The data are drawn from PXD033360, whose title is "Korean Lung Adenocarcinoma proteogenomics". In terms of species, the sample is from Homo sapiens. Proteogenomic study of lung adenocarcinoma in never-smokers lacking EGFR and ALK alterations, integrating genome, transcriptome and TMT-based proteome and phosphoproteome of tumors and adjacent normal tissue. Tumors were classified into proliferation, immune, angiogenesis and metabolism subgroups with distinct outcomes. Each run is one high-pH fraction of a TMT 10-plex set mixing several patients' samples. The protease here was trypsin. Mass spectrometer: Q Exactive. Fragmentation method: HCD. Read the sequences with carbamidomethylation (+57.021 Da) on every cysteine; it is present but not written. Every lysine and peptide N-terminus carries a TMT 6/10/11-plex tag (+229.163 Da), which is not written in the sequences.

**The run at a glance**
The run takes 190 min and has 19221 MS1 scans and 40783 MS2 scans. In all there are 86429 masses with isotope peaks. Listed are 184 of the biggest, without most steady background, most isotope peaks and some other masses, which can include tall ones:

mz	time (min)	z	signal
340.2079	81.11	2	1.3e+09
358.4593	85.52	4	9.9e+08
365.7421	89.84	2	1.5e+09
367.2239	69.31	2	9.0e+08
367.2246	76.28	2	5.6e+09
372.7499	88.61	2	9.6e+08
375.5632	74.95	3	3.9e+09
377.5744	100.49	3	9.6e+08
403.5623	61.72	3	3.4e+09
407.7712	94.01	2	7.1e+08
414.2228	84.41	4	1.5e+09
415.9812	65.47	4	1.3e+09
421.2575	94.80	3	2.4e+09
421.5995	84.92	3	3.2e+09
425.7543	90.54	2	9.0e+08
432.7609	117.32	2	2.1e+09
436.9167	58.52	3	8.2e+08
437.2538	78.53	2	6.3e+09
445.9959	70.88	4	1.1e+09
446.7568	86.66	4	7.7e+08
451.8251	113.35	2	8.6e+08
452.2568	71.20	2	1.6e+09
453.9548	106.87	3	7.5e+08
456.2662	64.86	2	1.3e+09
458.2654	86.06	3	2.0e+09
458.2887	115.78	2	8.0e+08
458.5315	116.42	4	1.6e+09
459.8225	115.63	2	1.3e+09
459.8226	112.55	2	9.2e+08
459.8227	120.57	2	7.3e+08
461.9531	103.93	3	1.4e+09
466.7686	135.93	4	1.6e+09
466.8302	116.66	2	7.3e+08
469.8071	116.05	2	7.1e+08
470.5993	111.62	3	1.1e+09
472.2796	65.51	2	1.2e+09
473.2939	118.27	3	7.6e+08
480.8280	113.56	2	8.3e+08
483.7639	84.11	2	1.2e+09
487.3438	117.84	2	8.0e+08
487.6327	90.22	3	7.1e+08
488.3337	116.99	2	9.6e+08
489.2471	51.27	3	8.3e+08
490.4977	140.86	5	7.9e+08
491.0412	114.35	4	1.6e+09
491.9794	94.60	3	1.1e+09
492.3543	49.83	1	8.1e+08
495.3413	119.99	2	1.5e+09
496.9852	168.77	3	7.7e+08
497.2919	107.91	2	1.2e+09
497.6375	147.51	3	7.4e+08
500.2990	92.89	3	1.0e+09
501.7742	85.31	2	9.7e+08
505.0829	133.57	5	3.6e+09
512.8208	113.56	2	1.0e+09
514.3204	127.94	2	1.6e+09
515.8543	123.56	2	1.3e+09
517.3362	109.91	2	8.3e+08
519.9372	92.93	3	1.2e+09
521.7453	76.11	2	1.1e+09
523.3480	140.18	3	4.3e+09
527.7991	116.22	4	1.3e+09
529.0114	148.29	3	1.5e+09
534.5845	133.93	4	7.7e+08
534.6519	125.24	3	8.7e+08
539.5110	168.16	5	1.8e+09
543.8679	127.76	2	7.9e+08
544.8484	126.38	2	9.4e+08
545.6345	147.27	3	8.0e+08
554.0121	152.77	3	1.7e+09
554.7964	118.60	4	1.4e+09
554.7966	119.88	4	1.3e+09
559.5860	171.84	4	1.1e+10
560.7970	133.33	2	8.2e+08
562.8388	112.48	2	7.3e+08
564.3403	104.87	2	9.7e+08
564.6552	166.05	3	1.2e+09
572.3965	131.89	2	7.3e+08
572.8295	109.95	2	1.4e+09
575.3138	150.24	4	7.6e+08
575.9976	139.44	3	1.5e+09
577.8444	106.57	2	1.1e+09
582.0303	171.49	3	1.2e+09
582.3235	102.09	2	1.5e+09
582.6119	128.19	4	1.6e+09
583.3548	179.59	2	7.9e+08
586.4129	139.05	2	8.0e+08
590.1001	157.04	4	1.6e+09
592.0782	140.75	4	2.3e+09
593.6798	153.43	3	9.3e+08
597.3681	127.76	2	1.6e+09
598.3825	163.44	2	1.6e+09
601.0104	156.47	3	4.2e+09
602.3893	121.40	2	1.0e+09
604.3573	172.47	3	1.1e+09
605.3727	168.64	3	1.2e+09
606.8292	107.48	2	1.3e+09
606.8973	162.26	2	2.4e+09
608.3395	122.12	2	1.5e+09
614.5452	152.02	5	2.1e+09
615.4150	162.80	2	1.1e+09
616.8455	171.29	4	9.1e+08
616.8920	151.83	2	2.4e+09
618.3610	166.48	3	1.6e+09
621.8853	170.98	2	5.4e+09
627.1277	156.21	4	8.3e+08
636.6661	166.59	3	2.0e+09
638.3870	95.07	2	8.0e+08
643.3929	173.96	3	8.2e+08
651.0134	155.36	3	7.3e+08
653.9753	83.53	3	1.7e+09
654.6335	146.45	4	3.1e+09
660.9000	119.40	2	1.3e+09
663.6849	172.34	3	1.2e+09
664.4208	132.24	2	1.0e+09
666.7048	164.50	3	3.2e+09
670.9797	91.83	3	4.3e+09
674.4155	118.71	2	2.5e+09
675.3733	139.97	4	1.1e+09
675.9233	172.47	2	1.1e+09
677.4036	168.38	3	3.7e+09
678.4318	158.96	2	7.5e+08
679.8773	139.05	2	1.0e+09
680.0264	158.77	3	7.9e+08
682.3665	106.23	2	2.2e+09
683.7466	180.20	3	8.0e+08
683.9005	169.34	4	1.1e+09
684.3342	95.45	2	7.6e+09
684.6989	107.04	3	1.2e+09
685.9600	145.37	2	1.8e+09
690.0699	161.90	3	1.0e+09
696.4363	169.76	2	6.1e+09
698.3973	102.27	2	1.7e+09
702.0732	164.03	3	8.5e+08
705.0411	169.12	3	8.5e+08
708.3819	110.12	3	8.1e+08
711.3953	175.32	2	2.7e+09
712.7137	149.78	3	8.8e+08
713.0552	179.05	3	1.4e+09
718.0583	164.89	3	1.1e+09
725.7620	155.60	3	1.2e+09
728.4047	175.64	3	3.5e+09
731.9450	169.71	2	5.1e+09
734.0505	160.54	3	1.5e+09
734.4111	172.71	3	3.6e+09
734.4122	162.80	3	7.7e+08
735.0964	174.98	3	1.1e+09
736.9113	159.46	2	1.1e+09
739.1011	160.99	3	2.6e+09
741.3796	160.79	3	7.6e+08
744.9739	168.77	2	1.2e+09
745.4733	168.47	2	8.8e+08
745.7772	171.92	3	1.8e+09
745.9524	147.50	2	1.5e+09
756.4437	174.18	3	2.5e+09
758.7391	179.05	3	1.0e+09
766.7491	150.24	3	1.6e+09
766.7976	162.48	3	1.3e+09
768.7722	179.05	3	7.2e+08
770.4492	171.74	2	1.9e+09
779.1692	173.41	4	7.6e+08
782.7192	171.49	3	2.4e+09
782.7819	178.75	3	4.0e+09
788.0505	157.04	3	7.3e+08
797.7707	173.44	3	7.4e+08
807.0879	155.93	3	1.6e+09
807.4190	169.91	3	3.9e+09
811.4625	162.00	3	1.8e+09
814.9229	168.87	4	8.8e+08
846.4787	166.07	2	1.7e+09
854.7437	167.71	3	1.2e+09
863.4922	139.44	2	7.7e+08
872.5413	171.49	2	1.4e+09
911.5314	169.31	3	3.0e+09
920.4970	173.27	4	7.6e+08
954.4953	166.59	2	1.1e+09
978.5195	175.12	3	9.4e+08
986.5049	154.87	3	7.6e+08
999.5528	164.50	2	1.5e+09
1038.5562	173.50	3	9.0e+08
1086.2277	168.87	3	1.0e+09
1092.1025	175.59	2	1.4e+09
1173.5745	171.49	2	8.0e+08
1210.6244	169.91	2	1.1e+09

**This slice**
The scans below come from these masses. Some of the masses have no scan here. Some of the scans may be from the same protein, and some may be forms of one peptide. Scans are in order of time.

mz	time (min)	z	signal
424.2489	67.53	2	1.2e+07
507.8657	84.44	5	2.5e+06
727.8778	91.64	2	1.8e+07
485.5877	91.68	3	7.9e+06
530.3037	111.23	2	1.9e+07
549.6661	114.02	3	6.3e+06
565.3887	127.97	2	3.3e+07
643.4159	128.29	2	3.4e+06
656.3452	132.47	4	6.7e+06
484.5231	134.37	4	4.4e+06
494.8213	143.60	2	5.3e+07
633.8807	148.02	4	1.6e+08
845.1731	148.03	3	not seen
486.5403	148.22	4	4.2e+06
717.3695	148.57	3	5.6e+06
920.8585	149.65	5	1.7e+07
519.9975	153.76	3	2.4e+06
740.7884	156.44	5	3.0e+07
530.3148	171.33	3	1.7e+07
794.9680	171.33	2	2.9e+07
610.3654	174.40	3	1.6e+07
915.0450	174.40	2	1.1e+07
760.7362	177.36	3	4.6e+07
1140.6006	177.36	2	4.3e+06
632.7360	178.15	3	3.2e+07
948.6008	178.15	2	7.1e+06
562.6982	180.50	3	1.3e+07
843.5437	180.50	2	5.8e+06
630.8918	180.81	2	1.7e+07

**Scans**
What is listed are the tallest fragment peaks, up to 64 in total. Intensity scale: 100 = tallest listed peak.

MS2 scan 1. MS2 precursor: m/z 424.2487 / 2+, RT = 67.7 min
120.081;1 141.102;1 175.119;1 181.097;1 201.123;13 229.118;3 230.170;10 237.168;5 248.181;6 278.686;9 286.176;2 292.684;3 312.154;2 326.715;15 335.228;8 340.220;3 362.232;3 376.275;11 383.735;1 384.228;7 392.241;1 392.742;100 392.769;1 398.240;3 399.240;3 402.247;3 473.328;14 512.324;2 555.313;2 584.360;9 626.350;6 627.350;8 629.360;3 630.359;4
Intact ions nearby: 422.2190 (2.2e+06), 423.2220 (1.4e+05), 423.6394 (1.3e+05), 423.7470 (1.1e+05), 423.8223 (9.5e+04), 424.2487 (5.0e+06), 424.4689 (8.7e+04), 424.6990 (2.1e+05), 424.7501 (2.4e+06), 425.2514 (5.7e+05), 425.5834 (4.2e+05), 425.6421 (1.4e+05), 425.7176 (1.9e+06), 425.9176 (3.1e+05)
Proposed peptide: unidentified

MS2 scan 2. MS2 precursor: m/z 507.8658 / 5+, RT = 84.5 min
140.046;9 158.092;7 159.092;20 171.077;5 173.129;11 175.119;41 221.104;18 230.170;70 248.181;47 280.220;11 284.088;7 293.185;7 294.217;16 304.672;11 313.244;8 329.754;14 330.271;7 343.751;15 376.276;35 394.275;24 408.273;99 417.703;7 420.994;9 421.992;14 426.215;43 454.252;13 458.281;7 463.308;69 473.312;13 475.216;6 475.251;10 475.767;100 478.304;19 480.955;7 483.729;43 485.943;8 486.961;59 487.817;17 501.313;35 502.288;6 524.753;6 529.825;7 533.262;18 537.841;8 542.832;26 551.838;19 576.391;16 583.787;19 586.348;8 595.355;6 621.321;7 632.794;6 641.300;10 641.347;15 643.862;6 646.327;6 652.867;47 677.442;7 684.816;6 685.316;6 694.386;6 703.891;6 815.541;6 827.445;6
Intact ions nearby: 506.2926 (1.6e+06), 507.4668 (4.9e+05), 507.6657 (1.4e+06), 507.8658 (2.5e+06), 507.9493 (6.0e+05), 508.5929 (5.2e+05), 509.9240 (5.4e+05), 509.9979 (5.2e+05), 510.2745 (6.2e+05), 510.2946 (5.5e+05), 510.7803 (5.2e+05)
Proposed peptide: KVEWTSDTVDNEHM[+15.9949]GRR isolated at M+1 - 85%
Source protein: E3 ubiquitin-protein ligase PPP1R11 (PPP1R11, O60927)
Labelled peaks: b3^2 408.27; cleaved tag 230.17; b7^2 652.87; y1 175.12; b4^2 501.31; b5-H2O^2 542.83; Imm-W 159.09; b5^2 551.84; b1^2 294.22; b2^2 343.75; b6-H2O^2 586.35; y1-NH3 158.09; b7-H2O^2 643.86; b8-H2O^2 694.39; b3 815.54; b6^2 595.36

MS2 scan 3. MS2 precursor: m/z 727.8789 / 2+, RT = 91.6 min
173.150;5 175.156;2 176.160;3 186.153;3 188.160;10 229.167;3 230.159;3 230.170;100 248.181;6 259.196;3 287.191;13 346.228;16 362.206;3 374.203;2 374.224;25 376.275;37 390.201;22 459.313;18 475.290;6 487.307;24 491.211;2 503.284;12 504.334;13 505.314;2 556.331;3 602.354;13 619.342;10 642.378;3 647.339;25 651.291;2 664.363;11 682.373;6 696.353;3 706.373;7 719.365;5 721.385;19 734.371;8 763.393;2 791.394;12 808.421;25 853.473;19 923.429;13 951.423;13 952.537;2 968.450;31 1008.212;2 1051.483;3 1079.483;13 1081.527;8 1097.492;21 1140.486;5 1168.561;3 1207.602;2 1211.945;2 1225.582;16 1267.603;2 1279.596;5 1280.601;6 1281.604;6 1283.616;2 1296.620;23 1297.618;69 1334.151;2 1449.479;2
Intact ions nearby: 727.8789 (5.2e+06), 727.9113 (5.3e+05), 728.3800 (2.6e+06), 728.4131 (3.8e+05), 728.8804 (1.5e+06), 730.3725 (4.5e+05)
Proposed peptide: GSLCSGCQK - 99%
Source protein: Paxillin (PXN, P49023)
Labelled peaks: cleaved tag 230.17; y1 376.28; y6 968.45; y5 808.42; b2 374.22; b4 647.34; b3 487.31; y4 721.39; a3 459.31; a2 346.23; y2 504.33; a7 923.43; b1 287.19; b7 951.42; b8 1079.48; b6 791.39; y3 664.36; a4 619.34; b5 734.37; y7 1081.53; a5 706.37; parent-NH3^2 719.37; a1 259.20; y8 1168.56; a8 1051.48; a6 763.39

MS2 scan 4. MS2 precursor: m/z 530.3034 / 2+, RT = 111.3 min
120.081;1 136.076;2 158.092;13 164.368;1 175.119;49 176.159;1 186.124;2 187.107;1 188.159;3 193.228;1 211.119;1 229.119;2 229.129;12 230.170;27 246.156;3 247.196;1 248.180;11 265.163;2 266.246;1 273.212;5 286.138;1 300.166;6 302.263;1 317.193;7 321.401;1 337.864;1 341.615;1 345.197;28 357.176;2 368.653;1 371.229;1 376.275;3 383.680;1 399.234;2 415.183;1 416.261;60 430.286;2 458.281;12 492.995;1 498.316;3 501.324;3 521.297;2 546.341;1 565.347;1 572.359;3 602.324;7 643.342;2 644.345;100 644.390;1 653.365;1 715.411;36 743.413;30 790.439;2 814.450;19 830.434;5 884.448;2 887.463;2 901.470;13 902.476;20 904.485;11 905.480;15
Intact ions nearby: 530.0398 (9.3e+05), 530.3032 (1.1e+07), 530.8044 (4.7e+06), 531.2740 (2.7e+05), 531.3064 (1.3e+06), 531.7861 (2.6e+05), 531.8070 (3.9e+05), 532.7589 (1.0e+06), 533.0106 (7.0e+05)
Proposed peptide: DLADVAAR - 99%
Source protein: Methylthioribose-1-phosphate isomerase (MRI1, Q9BV20)
Labelled peaks: b4 644.35; y4 416.26; y1 175.12; y7 715.41; b5 743.41; b1 345.20; cleaved tag 230.17; b6 814.45; y1-NH3 158.09; b2 458.28; y2-NH3 229.13; y6 602.32; y3 317.19; y3-NH3 300.17; a3 501.32; y2 246.16; a2 430.29; internal ADVA 357.18; y4-NH3 399.23; parent-H2O^2 521.30; internal ADV 286.14

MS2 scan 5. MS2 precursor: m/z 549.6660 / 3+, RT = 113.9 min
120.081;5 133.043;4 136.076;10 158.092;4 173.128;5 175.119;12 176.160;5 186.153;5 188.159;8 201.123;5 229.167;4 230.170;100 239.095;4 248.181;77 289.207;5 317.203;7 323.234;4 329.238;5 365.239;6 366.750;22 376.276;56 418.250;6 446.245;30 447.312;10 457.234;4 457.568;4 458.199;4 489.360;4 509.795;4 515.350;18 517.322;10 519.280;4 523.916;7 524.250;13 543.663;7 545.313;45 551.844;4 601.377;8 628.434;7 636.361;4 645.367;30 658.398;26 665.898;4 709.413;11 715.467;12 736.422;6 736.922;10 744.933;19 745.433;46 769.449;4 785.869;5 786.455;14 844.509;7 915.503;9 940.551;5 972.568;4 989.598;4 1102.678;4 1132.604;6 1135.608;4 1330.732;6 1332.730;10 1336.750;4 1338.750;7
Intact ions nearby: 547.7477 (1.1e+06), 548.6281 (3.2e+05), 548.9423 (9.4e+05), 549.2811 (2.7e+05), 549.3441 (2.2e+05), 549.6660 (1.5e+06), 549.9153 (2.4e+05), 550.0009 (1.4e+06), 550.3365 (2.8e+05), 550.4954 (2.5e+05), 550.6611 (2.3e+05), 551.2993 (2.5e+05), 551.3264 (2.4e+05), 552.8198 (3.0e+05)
Proposed peptide: SEVLQESIRK - 99%
Source protein: Syndetin (VPS50, Q96JG6)
Labelled peaks: cleaved tag 230.17; y1 376.28; b3 545.31; b2 446.25; b4 658.40; y4^2 366.75; y2-NH3 515.35; b5 786.46; y4-NH3 715.47; a3 517.32; b6 915.50; y8^2 601.38; y3-NH3 628.43; parent-H2O^3 543.66; b1 317.20; y5-NH3 844.51; a2 418.25; a1 289.21; y6-NH3 972.57; y6 989.60; b9^2 636.36; y7 1102.68; y3^2 323.23; y7^2 551.84; y9^2 665.90

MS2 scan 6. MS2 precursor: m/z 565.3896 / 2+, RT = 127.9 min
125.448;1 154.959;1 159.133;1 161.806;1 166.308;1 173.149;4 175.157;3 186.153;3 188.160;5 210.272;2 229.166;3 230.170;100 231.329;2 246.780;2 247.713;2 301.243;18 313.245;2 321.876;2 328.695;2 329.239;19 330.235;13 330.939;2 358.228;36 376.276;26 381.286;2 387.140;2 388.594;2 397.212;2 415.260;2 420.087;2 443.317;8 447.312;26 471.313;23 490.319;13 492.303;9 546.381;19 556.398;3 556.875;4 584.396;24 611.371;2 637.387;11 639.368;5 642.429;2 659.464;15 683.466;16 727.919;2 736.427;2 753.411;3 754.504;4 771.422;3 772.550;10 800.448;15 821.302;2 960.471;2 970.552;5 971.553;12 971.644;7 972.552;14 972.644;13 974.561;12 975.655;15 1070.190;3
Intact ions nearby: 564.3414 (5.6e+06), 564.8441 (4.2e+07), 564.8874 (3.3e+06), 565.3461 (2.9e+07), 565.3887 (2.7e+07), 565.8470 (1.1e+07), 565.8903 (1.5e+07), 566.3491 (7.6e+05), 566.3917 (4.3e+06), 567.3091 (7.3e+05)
Proposed peptide: none found

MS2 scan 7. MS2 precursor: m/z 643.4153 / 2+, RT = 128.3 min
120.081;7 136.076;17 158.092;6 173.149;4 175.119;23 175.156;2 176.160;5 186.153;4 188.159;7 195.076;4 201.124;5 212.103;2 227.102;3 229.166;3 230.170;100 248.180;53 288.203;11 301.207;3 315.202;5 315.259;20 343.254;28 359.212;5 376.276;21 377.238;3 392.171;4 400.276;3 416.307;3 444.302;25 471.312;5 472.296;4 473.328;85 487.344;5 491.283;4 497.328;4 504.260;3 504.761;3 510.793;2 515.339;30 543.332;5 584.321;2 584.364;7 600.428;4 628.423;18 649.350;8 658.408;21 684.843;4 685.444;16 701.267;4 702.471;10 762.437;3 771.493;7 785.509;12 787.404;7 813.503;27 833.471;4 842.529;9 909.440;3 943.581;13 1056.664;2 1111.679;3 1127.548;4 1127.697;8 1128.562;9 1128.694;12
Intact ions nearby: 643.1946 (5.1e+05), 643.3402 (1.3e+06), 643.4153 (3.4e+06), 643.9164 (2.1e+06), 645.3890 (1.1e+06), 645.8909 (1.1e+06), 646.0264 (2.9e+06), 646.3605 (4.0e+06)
Proposed peptide: LTGIAQPK - 98%
Source protein: Homeobox protein TGIF2LX (TGIF2LX, Q8IUE1)
Labelled peaks: cleaved tag 230.17; y2 473.33; b1 343.25; b6 813.50; b2 444.30; y1 376.28; a1 315.26; b5 685.44; y7 943.58; y5 785.51; y6 842.53; y3-NH3 584.36; y7^2 472.30; a2 416.31

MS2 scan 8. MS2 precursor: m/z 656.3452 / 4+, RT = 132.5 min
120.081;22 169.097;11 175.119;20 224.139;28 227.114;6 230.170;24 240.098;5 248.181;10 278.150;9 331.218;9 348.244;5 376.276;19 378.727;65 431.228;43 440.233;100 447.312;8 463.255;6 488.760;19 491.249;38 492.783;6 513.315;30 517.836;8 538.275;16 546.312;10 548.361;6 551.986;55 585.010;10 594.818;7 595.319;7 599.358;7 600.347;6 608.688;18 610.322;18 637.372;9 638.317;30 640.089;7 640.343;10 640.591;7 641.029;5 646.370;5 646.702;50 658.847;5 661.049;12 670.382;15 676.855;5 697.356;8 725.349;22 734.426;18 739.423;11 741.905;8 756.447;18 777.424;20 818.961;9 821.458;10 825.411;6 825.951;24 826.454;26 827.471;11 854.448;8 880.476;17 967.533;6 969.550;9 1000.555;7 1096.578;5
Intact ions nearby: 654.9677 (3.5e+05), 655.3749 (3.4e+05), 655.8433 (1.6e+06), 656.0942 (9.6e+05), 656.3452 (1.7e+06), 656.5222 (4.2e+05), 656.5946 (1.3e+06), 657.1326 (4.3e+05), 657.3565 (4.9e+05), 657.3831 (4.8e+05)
Proposed peptide: TCFSM[+15.9949]VPALQQELDSRPQLR isolated at M+1 - 90%
Source protein: Isochorismatase domain-containing protein 2 (ISOC2, Q96AB3)
Labelled peaks: y6^2 378.73; b2 491.25; y4 513.32; b3 638.32; y14^2 isotope 826.45; cleaved tag 230.17; y14^2 825.95; Imm-F 120.08; b4 725.35; y1 175.12; y13^2 777.42; y6 756.45; a3 610.32; y6-NH3 739.42; parent-CH4SO^4 isotope 640.34; b1 331.22; y7-NH3 854.45; y12^2 741.91; a4 697.36; parent-CH4SO^4 2nd isotope 640.59; parent-CH4SO^4 640.09; y8-NH3 967.53; y8^2 492.78; a2 463.26; y11-NH3^2 676.86; y9-NH3 1096.58

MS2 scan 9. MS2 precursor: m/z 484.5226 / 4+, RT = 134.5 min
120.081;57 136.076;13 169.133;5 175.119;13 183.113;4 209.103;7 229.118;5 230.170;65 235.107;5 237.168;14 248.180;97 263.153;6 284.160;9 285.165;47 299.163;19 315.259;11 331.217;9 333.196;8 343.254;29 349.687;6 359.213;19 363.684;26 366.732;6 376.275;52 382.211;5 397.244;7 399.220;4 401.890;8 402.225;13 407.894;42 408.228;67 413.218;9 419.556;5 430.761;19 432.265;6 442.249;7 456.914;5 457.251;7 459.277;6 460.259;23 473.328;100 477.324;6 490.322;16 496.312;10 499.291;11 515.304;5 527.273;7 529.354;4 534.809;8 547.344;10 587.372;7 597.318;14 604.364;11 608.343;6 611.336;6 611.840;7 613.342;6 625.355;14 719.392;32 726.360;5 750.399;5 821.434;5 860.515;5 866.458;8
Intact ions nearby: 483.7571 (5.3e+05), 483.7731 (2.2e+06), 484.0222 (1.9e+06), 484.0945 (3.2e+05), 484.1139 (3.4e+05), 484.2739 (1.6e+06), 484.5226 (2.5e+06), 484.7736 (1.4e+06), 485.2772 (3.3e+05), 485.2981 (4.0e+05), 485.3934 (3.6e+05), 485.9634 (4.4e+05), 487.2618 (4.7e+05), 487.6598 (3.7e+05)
Proposed peptide: ETHEVLDM[+15.9949]LFPK isolated at M+2 - 90%
Source protein: RUS family member 1 (RUSF1, Q96GQ5)
Labelled peaks: y2 473.33; cleaved tag 230.17; Imm-F 120.08; y1 376.28; b4^2 363.68; b2 460.26; b3^2 299.16; b1 359.21; b3 597.32; y2^2 237.17; a1 331.22; b5^2 413.22; b7^2 527.27; b2-H2O 442.25; a2 432.27; b4 726.36

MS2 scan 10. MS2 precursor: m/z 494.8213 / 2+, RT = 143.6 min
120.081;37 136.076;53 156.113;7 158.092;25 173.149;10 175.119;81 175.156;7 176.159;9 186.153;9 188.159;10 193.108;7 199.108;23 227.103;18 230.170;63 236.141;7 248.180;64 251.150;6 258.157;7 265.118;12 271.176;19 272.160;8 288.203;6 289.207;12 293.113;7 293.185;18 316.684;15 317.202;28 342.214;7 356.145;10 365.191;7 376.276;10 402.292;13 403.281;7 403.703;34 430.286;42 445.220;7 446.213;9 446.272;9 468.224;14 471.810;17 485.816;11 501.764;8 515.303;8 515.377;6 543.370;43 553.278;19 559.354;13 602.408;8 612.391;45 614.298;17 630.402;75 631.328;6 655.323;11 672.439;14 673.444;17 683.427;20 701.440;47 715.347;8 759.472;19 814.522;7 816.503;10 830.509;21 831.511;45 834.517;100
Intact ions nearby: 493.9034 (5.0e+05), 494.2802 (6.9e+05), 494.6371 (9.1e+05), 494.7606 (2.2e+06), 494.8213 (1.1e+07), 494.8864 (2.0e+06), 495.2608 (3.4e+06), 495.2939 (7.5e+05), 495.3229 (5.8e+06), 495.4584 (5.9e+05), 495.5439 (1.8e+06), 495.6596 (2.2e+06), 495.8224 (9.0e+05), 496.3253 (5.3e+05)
Proposed peptide: SLLSALR - 99%
Source protein: Interferon-induced protein 44 (IFI44, Q8TCB0)
Labelled peaks: y1 175.12; b4 630.40; cleaved tag 230.17; b5 701.44; b4-H2O 612.39; b3 543.37; b2 430.29; b1 317.20; y1-NH3 158.09; b5-H2O 683.43; y2-NH3 271.18; a5 673.44; y6 672.44; y5 559.35; a2 402.29; a1 289.21; parent-H2O^2 485.82; y4 446.27; internal LSA 272.16; a4 602.41; b6 814.52; y3-NH3 342.21; y2 288.20; a3 515.38

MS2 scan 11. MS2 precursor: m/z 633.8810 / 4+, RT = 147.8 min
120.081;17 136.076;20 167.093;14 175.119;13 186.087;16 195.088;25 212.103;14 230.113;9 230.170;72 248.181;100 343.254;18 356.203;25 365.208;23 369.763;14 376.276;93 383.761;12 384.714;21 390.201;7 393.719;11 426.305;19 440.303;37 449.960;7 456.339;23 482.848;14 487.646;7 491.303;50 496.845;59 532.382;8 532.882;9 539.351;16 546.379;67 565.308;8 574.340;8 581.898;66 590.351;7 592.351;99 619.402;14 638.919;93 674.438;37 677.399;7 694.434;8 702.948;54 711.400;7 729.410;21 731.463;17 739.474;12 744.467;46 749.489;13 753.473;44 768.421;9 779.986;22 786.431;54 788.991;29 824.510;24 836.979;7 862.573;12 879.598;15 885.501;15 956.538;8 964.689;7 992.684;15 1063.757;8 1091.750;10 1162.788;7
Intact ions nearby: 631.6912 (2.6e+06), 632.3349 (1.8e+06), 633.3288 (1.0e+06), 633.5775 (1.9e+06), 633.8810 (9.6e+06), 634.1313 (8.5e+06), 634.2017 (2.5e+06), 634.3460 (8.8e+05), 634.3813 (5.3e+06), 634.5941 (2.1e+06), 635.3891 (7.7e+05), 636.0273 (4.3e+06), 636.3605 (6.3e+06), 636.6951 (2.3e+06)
Proposed peptide: GRLPLLLVANAGTAAVGHTDK - 99%
Source protein: Pyridoxal-dependent decarboxylase domain-containing protein 1 (PDXDC1, Q6P996) (or a close relative)
Labelled peaks: y3 592.35; y1 376.28; b10^2 638.92; cleaved tag 230.17; b8^2 546.38; b9^2 581.90; b7^2 496.85; y5 786.43; b12^2 702.95; y2 491.30; b13-H2O^2 744.47; b13^2 753.47; b11^2 674.44; b6^2 440.30; b14^2 788.99; y4-H2O^2 356.20; internal GH 195.09; b15^2 824.51; y4^2 365.21; b14-H2O^2 779.99; y4 729.41; y5-H2O^2 384.71; internal AN 186.09; b3-NH3 539.35; b7 992.68; y6 885.50; b6 879.60; internal AGT-H2O 212.10; internal GH-CO 167.09; b5-NH3 749.49; b6-NH3 862.57; b5^2 383.76; y5^2 393.72; b8 1091.75; internal AGT 230.11; y5-H2O 768.42; a8 1063.76; y3-H2O 574.34; y7 956.54; b12-NH3^2 694.43; a7 964.69; b9 1162.79; y4-H2O 711.40

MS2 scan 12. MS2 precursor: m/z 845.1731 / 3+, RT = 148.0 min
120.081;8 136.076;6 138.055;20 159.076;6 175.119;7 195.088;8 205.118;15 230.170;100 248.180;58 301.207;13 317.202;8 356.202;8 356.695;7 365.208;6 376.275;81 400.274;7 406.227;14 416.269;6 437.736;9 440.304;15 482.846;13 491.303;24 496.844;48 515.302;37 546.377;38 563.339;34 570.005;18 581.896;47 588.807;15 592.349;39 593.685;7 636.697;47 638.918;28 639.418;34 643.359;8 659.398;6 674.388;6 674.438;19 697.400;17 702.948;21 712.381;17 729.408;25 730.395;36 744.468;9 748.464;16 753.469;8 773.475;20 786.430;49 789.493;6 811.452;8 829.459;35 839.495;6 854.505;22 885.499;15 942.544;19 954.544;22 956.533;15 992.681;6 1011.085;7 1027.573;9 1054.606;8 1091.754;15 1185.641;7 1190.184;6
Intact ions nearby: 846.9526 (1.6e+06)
Proposed peptide: GRLPLLLVANAGTAAVGHTDK isolated at M+1 - 99%
Source protein: Pyridoxal-dependent decarboxylase domain-containing protein 1 (PDXDC1, Q6P996) (or a close relative)
Labelled peaks: cleaved tag 230.17; y1 376.28; y5 786.43; b7^2 496.84; b9^2 581.90; y3 592.35; b8^2 546.38; b10^2 isotope 639.42; b10^2 638.92; y4 729.41; y2 491.30; b12^2 702.95; b11^2 674.44; y4-NH3 712.38; b6^2 440.30; b8 1091.75; y7 956.53; y6 885.50; b13-H2O^2 744.47; y8 1027.57; b13^2 753.47; y4-H2O^2 356.20; internal GH 195.09; y4-NH3^2 356.70; y10 1185.64; y4^2 365.21; b7 992.68; internal GT 159.08

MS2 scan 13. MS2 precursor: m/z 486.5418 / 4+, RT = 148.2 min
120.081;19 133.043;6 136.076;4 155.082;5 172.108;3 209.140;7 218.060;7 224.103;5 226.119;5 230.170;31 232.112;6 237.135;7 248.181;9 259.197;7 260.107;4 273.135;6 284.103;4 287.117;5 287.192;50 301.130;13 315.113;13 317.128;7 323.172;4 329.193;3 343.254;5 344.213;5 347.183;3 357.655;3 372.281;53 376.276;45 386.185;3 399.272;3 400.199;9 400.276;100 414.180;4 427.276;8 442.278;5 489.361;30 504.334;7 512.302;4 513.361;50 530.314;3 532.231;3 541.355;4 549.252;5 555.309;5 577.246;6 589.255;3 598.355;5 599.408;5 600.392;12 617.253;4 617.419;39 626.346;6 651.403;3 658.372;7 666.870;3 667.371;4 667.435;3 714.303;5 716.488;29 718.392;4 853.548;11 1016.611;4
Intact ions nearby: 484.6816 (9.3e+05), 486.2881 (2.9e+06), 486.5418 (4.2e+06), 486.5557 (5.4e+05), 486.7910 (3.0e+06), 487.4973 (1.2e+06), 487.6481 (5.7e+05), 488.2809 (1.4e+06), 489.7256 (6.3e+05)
Proposed peptide: GLLPGCVYHVQLK isolated at M+1 - 99%
Source protein: BOS complex subunit NOMO2 (NOMO2, Q5JPE7) (or a close relative)
Labelled peaks: b2 400.28; a2 372.28; b3 513.36; b1 287.19; y1 376.28; y3 617.42; cleaved tag 230.17; y2 489.36; y4 716.49; internal YH 301.13; internal PGC 315.11; y3-NH3 600.39; y5 853.55; internal VYH 400.20; y5^2 427.28; internal GC 218.06; internal HV-CO 209.14; a1 259.20; internal HV 237.14; internal GCV 317.13; internal YH-CO 273.14; internal CV-CO 232.11; Imm-C(cam) 133.04; internal PGCVY 577.25; internal PGCVYH 714.30; internal PG 155.08; y3-H2O 599.41; internal CV 260.11; internal PGCV 414.18; b11-H2O^2 718.39; Imm-Y 136.08; y6 1016.61; y9^2 isotope 667.37; b5 667.44; y9^2 666.87

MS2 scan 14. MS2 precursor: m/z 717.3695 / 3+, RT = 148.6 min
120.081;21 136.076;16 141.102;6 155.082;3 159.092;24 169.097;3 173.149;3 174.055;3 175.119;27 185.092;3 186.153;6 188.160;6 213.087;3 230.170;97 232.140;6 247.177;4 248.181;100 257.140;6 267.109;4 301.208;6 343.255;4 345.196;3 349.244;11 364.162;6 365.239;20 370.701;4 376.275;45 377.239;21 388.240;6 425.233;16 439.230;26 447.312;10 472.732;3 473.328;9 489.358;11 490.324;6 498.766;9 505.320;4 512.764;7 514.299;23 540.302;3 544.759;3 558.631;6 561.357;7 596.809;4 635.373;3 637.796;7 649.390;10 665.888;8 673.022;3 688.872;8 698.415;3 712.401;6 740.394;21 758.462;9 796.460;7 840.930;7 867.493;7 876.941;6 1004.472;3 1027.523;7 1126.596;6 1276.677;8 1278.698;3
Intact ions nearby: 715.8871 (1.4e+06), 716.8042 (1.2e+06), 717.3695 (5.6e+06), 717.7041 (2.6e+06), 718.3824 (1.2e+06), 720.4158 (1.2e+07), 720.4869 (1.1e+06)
Proposed peptide: FHPEHFVCAFCLK - 90%
Source protein: Paxillin (PXN, P49023)
Labelled peaks: cleaved tag 230.17; y1 376.28; b5^2 439.23; b2 514.30; Imm-F 120.08; b1 377.24; b4 740.39; a1 349.24; y2 489.36; y3 649.39; y6 1027.52; b6^2 512.76; y4 796.46; y5 867.49; y7 1126.60; internal HPE 364.16; a4 712.40; b4^2 370.70

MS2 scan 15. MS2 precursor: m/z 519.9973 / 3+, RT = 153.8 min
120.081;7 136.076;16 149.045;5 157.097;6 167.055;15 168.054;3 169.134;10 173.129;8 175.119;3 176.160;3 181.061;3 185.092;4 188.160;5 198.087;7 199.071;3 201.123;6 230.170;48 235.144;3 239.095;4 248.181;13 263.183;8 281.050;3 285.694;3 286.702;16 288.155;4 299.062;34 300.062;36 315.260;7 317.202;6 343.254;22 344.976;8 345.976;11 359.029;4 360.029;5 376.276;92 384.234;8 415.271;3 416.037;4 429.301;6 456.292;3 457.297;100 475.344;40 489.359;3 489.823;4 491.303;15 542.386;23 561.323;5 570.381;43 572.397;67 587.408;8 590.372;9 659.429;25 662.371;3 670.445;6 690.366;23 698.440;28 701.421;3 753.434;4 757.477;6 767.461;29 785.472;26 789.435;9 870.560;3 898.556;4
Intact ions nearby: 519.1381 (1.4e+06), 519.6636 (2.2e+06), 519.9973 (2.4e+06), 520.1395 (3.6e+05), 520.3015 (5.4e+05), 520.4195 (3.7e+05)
Proposed peptide: LNIQSLSPVK isolated at M+1 - 99%
Source protein: Periaxin (PRX, Q9BXM0)
Labelled peaks: b2 457.30; y1 376.28; y3 572.40; cleaved tag 230.17; b3 570.38; y2 475.34; b5-H2O 767.46; b4 698.44; b5 785.47; y4 659.43; a3 542.39; b1 343.25; y3^2 286.70; internal SL-CO 173.13; a1 315.26; a2 429.30; internal SL 201.12; a4 670.45; a5 757.48; internal SP-CO 157.10; internal SP 185.09; b6 898.56; internal SLS 288.16; a6 870.56

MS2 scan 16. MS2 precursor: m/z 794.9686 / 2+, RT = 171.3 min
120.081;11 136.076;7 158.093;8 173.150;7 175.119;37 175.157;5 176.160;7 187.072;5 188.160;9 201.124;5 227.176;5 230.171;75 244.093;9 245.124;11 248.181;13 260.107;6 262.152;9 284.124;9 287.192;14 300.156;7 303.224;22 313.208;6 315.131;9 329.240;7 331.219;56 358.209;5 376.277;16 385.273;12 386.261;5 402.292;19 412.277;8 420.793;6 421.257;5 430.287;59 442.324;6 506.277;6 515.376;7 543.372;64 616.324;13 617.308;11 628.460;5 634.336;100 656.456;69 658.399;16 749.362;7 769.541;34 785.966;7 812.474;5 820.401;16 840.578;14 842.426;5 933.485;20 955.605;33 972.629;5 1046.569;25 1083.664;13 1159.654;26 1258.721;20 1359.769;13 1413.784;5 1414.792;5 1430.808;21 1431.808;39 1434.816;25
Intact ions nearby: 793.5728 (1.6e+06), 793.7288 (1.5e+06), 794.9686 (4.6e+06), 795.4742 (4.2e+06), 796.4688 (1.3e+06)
Proposed peptide: TVLLLADQMISR - 99%
Source protein: Casein kinase I isoform delta (CSNK1D, P48730) (or a close relative)
Labelled peaks: y5 634.34; cleaved tag 230.17; b4 656.46; b3 543.37; b2 430.29; b1 331.22; y1 175.12; b5 769.54; b7 955.61; y10 1159.65; y9 1046.57; a1 303.22; y8 933.49; y11 1258.72; a2 402.29; y7 820.40; b6 840.58; b8 1083.66; y5-H2O 616.32; y5-NH3 617.31; y2-NH3 245.12; internal ADQ 315.13; internal DQ 244.09; y2 262.15; y1-NH3 158.09; b2-H2O 412.28; y6 749.36; a3 515.38; parent-H2O^2 785.97; internal LAD 300.16; y4 506.28; internal QM 260.11; internal IS 201.12; y3-NH3 358.21; a4 628.46; internal AD 187.07; internal LL 227.18

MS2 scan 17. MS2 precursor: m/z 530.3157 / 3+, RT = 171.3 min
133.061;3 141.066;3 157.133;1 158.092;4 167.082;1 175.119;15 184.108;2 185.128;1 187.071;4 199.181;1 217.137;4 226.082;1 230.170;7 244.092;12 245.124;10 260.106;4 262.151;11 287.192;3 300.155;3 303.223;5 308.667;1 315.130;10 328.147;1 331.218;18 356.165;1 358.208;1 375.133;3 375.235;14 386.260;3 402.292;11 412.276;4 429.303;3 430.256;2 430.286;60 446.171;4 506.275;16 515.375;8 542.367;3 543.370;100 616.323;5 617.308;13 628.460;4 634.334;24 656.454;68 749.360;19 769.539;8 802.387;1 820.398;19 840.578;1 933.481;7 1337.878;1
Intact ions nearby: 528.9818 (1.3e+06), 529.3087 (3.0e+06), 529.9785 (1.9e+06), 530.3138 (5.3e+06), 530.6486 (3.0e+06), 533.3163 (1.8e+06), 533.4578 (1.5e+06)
Same neutral mass as scan 16, in a different charge state and at about the same time. Recurring here: that scan's b6, y1, y2, y4, y5, y6, y7 and y8.
Proposed peptide: TVLLLADQMISR - 99%
Source protein: Casein kinase I isoform delta (CSNK1D, P48730) (or a close relative)
Labelled peaks: b3 543.37; b4 656.45; b2 430.29; y5 634.33; y7 820.40; y6 749.36; b1 331.22; y4 506.28; y1 175.12; y3 375.24; y5-NH3 617.31; internal DQ 244.09; y2 262.15; a2 402.29; y2-NH3 245.12; internal ADQ 315.13; b5 769.54; a3 515.38; cleaved tag 230.17; y8 933.48; y5-H2O 616.32; a1 303.22; a4 628.46; internal QM 260.11; y1-NH3 158.09; internal AD 187.07; internal ADQM 446.17; b2-H2O 412.28; internal DQM 375.13; internal LAD 300.16; y5-H2O^2 308.67; y3-NH3 358.21; internal LA-CO 157.13; b6 840.58; internal LA 185.13; y7-H2O 802.39

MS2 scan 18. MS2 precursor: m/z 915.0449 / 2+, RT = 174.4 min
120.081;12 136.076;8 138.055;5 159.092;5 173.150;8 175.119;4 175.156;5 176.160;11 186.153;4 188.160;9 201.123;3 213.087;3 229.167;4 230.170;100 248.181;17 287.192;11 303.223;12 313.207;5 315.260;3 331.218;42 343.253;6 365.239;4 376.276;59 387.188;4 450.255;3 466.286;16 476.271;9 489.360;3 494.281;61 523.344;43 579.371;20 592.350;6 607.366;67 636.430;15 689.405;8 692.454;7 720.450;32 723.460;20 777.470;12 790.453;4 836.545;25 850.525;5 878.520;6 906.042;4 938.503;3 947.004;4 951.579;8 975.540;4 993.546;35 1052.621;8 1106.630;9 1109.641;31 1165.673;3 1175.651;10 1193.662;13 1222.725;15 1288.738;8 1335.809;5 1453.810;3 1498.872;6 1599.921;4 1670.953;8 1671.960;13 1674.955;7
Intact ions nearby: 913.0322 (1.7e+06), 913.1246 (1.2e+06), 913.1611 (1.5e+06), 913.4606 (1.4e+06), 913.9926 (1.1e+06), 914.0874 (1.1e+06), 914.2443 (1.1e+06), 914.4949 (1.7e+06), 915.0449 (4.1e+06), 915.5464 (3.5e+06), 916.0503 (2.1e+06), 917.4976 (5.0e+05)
Proposed peptide: TYLLGTDLSIFK - 99%
Source protein: Syndetin (VPS50, Q96JG6)
Labelled peaks: cleaved tag 230.17; b3 607.37; b2 494.28; y1 376.28; y2 523.34; b1 331.22; b7 993.55; b4 720.45; y8 1109.64; y5 836.55; a3 579.37; y4 723.46; a2 466.29; y9 1222.73; y3 636.43; b9 1193.66; Imm-F 120.08; a1 303.22; b5 777.47; b9-H2O 1175.65; b2-H2O 476.27; b8 1106.63; b10-H2O 1288.74; Imm-Y 136.08; y6 951.58; y7 1052.62; a4 692.45; y11 1498.87; b6 878.52; a6 850.53; y10 1335.81; parent-H2O^2 906.04; b7-H2O 975.54; internal LGTD 387.19; internal LS 201.12; b11 1453.81; a9 1165.67

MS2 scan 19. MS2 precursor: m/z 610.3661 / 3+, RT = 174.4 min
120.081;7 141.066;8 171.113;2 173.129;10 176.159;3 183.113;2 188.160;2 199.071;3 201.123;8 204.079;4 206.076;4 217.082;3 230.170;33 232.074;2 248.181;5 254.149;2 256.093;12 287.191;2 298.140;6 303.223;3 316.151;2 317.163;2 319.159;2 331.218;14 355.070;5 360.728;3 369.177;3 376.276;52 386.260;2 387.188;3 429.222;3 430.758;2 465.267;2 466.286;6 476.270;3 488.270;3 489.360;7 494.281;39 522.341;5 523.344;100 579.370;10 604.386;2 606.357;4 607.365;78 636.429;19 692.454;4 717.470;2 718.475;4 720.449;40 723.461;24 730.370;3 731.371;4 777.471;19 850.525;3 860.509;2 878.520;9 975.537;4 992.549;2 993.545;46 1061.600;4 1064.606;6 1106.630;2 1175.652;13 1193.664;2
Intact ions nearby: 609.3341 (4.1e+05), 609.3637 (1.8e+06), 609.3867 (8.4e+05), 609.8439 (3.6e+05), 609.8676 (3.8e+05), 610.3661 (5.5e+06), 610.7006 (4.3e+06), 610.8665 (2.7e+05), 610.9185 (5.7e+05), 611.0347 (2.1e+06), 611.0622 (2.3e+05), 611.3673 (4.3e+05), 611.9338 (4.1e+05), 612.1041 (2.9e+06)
The same neutral mass as scan 18, at another charge and at about the same time. The peaks in common include scan 18's b6, b7, b8, b9, y1, y2, y3 and y4.
Proposed peptide: TYLLGTDLSIFK - 99%
Source protein: Syndetin (VPS50, Q96JG6)
Labelled peaks: y2 523.34; b3 607.37; y1 376.28; b7 993.55; b4 720.45; b2 494.28; cleaved tag 230.17; y4 723.46; b5 777.47; y3 636.43; b1 331.22; b9-H2O 1175.65; internal LS-CO 173.13; a3 579.37; b6 878.52; internal LS 201.12; Imm-F 120.08; a2 466.29; internal DLS-H2O 298.14; a4 692.45; b7-H2O 975.54; a1 303.22; internal TD 217.08; a6 850.53; internal TD-H2O 199.07; internal LGTD 387.19; b2-H2O 476.27; b9 1193.66; b8 1106.63; internal DLS 316.15; internal LG 171.11; internal LS-H2O 183.11; b6-H2O 860.51

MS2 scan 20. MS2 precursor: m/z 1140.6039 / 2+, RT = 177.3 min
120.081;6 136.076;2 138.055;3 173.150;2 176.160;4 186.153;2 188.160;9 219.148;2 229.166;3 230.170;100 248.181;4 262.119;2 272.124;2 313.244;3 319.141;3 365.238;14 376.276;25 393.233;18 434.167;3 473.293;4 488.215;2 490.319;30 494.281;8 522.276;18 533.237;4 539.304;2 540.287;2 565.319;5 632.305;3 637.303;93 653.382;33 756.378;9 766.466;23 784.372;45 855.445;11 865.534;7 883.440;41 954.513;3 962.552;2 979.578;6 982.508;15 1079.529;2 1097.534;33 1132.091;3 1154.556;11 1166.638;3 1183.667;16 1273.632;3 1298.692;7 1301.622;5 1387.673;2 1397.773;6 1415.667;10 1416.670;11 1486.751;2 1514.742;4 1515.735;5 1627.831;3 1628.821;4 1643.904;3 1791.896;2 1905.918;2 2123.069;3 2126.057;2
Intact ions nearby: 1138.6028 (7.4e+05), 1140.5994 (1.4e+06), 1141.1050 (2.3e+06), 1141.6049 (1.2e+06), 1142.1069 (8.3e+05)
Proposed peptide: YEDFVVDGFNVLYNK - 99%
Source protein: Pyridoxal-dependent decarboxylase domain-containing protein 1 (PDXDC1, Q6P996)
Labelled peaks: cleaved tag 230.17; b3 637.30; b4 784.37; b5 883.44; b7 1097.53; y3 653.38; y2 490.32; y1 376.28; y4 766.47; b1 393.23; b2 522.28; y8 1183.67; b6 982.51; a1 365.24; b8 1154.56; b10 isotope 1416.67; a5 855.45; b10 1415.67; a4 756.38; a2 494.28; y9 1298.69; y5 865.53; Imm-F 120.08; y10 1397.77; y6 979.58; b9 1301.62; b11 isotope 1515.74; b11 1514.74; y2-NH3 473.29; b12 isotope 1628.82; a9 1273.63; y12 1643.90; y8-NH3 1166.64; internal DGFN 434.17; b12 1627.83; internal GFN 319.14; parent-NH3^2 1132.09; a6 954.51; a11 1486.75; Imm-Y 136.08; internal FN 262.12; a10 1387.67; y6-NH3 962.55; internal VDG 272.12; b7-H2O 1079.53

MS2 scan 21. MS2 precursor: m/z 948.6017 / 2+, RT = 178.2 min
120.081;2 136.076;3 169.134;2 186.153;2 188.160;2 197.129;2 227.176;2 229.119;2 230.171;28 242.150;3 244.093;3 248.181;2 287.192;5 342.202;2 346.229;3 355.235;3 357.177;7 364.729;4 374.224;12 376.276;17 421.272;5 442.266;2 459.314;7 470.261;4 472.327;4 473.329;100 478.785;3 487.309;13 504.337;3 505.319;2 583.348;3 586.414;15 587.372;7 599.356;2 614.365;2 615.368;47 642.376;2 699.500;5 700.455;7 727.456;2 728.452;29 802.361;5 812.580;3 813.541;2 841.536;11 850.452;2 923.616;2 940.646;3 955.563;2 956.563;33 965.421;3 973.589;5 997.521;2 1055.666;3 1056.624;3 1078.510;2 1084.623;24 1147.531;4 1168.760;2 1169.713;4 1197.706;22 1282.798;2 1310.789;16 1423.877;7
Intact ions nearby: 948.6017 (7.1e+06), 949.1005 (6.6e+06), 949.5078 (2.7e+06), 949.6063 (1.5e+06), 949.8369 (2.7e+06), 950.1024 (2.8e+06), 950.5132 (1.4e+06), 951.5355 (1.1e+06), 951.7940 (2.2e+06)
Proposed peptide: GSLQILDQLLLPK - 99%
Source protein: Methylthioribose-1-phosphate isomerase (MRI1, Q9BV20)
Labelled peaks: y2 473.33; b4 615.37; b7 956.56; b5 728.45; cleaved tag 230.17; b8 1084.62; b9 1197.71; y1 376.28; b10 1310.79; y3 586.41; b3 487.31; b2 374.22; b6 841.54; b11 1423.88; a3 459.31; internal LDQ 357.18; a5 700.46; a4 587.37; y4 699.50; b1 287.19; internal QILD 470.26; a9 1169.71; internal LQ 242.15; y5 812.58; a2 346.23; a8 1056.62; y6 940.65; internal LQI 355.24; y7 1055.67; internal DQ 244.09; internal ILD 342.20; y6-NH3 923.62; internal LD 229.12; a10 1282.80; y8 1168.76; internal IL 227.18; a6 813.54; internal SLQI 442.27

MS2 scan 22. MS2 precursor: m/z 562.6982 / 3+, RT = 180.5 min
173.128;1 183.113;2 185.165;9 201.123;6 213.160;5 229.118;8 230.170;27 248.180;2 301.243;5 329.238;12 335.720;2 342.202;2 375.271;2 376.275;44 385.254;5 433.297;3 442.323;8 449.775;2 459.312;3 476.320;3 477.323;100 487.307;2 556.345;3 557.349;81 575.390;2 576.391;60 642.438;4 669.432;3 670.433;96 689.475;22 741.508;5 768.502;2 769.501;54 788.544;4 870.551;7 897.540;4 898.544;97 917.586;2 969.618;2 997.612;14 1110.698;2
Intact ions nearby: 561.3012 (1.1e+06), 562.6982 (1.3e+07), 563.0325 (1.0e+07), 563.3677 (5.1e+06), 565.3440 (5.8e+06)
Proposed peptide: VLDLVEVLVTK - 99%
Source protein: Myb-binding protein 1A (MYBBP1A, Q9BQG0)
Labelled peaks: y2 477.32; b6 898.54; b4 670.43; b3 557.35; y3 576.39; b5 769.50; y1 376.28; cleaved tag 230.17; y4 689.48; b7 997.61; b1 329.24; internal LV-CO 185.17; internal LD 229.12; b2 442.32; a6 870.55; internal VT 201.12; a1 301.24; a5 741.51; internal LV 213.16; y5 788.54; a4 642.44; y2-H2O 459.31; y6 917.59; internal VT-H2O 183.11; a7 969.62; b8 1110.70; internal LDL 342.20; internal VT-CO 173.13

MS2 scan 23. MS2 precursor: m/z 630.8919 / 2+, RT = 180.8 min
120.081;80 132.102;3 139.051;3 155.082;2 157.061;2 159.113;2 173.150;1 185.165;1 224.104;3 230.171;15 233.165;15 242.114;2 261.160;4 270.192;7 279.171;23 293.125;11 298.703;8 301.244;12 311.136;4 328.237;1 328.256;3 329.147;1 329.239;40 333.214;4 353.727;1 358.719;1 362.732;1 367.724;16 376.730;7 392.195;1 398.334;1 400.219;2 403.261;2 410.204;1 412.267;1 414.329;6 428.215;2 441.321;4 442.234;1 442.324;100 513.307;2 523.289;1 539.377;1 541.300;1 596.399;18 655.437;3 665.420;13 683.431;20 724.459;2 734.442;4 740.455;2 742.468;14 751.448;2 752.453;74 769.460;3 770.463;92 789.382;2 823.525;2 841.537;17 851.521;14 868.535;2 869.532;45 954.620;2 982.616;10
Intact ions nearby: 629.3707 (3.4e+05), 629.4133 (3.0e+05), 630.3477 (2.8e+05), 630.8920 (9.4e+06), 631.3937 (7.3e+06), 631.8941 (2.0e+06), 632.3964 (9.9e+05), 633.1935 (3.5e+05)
Proposed peptide: VLPGSSVLFL - 99%
Source protein: Isochorismatase domain-containing protein 2 (ISOC2, Q96AB3)
Labelled peaks: b2 442.32; b6 770.46; Imm-F 120.08; b6-H2O 752.45; b7 869.53; b1 329.24; y2 279.17; b5 683.43; b4 596.40; a7 841.54; cleaved tag 230.17; a6 742.47; b7-H2O 851.52; b5-H2O 665.42; a1 301.24; b8 982.62; a2 414.33; y2-H2O 261.16; internal PGS-H2O 224.10; a5 655.44; y1 132.10; a8 954.62; internal PG 155.08; internal PGS 242.11; internal PGSSV 428.22; internal PGSS 329.15; internal PGSSVL 541.30; b3 539.38

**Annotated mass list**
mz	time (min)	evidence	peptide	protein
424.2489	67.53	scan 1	unassigned	-
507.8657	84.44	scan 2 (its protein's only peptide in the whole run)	KVEWTSDTVDNEHM[+15.9949]GRR isolated at M+1	PPP1R11 (rests on one peptide)
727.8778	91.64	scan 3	GSLCSGCQK	PXN
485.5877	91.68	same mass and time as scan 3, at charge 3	GSLCSGCQK	PXN
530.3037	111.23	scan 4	DLADVAAR	MRI1
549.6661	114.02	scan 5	SEVLQESIRK	VPS50
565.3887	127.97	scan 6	unassigned	-
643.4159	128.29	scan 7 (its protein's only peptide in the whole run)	LTGIAQPK	TGIF2LX (rests on one peptide)
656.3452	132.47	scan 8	TCFSM[+15.9949]VPALQQELDSRPQLR isolated at M+1	ISOC2
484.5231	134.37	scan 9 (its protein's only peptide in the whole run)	ETHEVLDM[+15.9949]LFPK isolated at M+2	RUSF1 (rests on one peptide)
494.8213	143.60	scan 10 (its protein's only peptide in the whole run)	SLLSALR	IFI44 (rests on one peptide)
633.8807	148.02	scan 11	GRLPLLLVANAGTAAVGHTDK	PDXDC1 (or a close relative)
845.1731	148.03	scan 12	GRLPLLLVANAGTAAVGHTDK isolated at M+1	PDXDC1 (or a close relative)
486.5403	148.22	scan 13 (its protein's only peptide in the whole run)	GLLPGCVYHVQLK isolated at M+1	NOMO2 (or a close relative) (rests on one peptide)
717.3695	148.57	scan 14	FHPEHFVCAFCLK	PXN
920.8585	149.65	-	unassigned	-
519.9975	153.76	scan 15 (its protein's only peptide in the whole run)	LNIQSLSPVK isolated at M+1	PRX (rests on one peptide)
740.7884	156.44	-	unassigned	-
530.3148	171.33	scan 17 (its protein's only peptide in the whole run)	TVLLLADQMISR	CSNK1D (or a close relative) (rests on one peptide)
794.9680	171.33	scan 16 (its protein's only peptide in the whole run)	TVLLLADQMISR	CSNK1D (or a close relative) (rests on one peptide)
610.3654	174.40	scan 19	TYLLGTDLSIFK	VPS50
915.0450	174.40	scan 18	TYLLGTDLSIFK	VPS50
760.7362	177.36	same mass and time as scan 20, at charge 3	YEDFVVDGFNVLYNK	PDXDC1
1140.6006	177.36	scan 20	YEDFVVDGFNVLYNK	PDXDC1
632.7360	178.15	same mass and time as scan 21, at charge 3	GSLQILDQLLLPK	MRI1
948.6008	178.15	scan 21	GSLQILDQLLLPK	MRI1
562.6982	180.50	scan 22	VLDLVEVLVTK	MYBBP1A
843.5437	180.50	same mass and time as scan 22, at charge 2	VLDLVEVLVTK	MYBBP1A
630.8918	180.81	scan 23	VLPGSSVLFL	ISOC2

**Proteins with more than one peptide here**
- Scans 3 and 14: 2 peptides of Paxillin (PXN, P49023). These scans cover residues 532-540 and 554-566 of its 591 residues.
- Scans 4 and 21: 2 peptides of Methylthioribose-1-phosphate isomerase (MRI1, Q9BV20). These scans cover residues 11-23 and 102-109 of its 369 residues.
- Scans 5, 18 and 19: 2 peptides of Syndetin (VPS50, Q96JG6). These scans cover residues 397-408 and 434-443 of its 964 residues.
- Scans 8 and 23: 2 peptides of Isochorismatase domain-containing protein 2 (ISOC2, Q96AB3). These scans cover residues 11-20 and 83-102 of its 205 residues.
- Scans 11, 12 and 20: 2 peptides of Pyridoxal-dependent decarboxylase domain-containing protein 1 (PDXDC1, Q6P996). These scans cover residues 158-172 and 232-252 of its 788 residues. 1 of the peptides could also come from a close relative.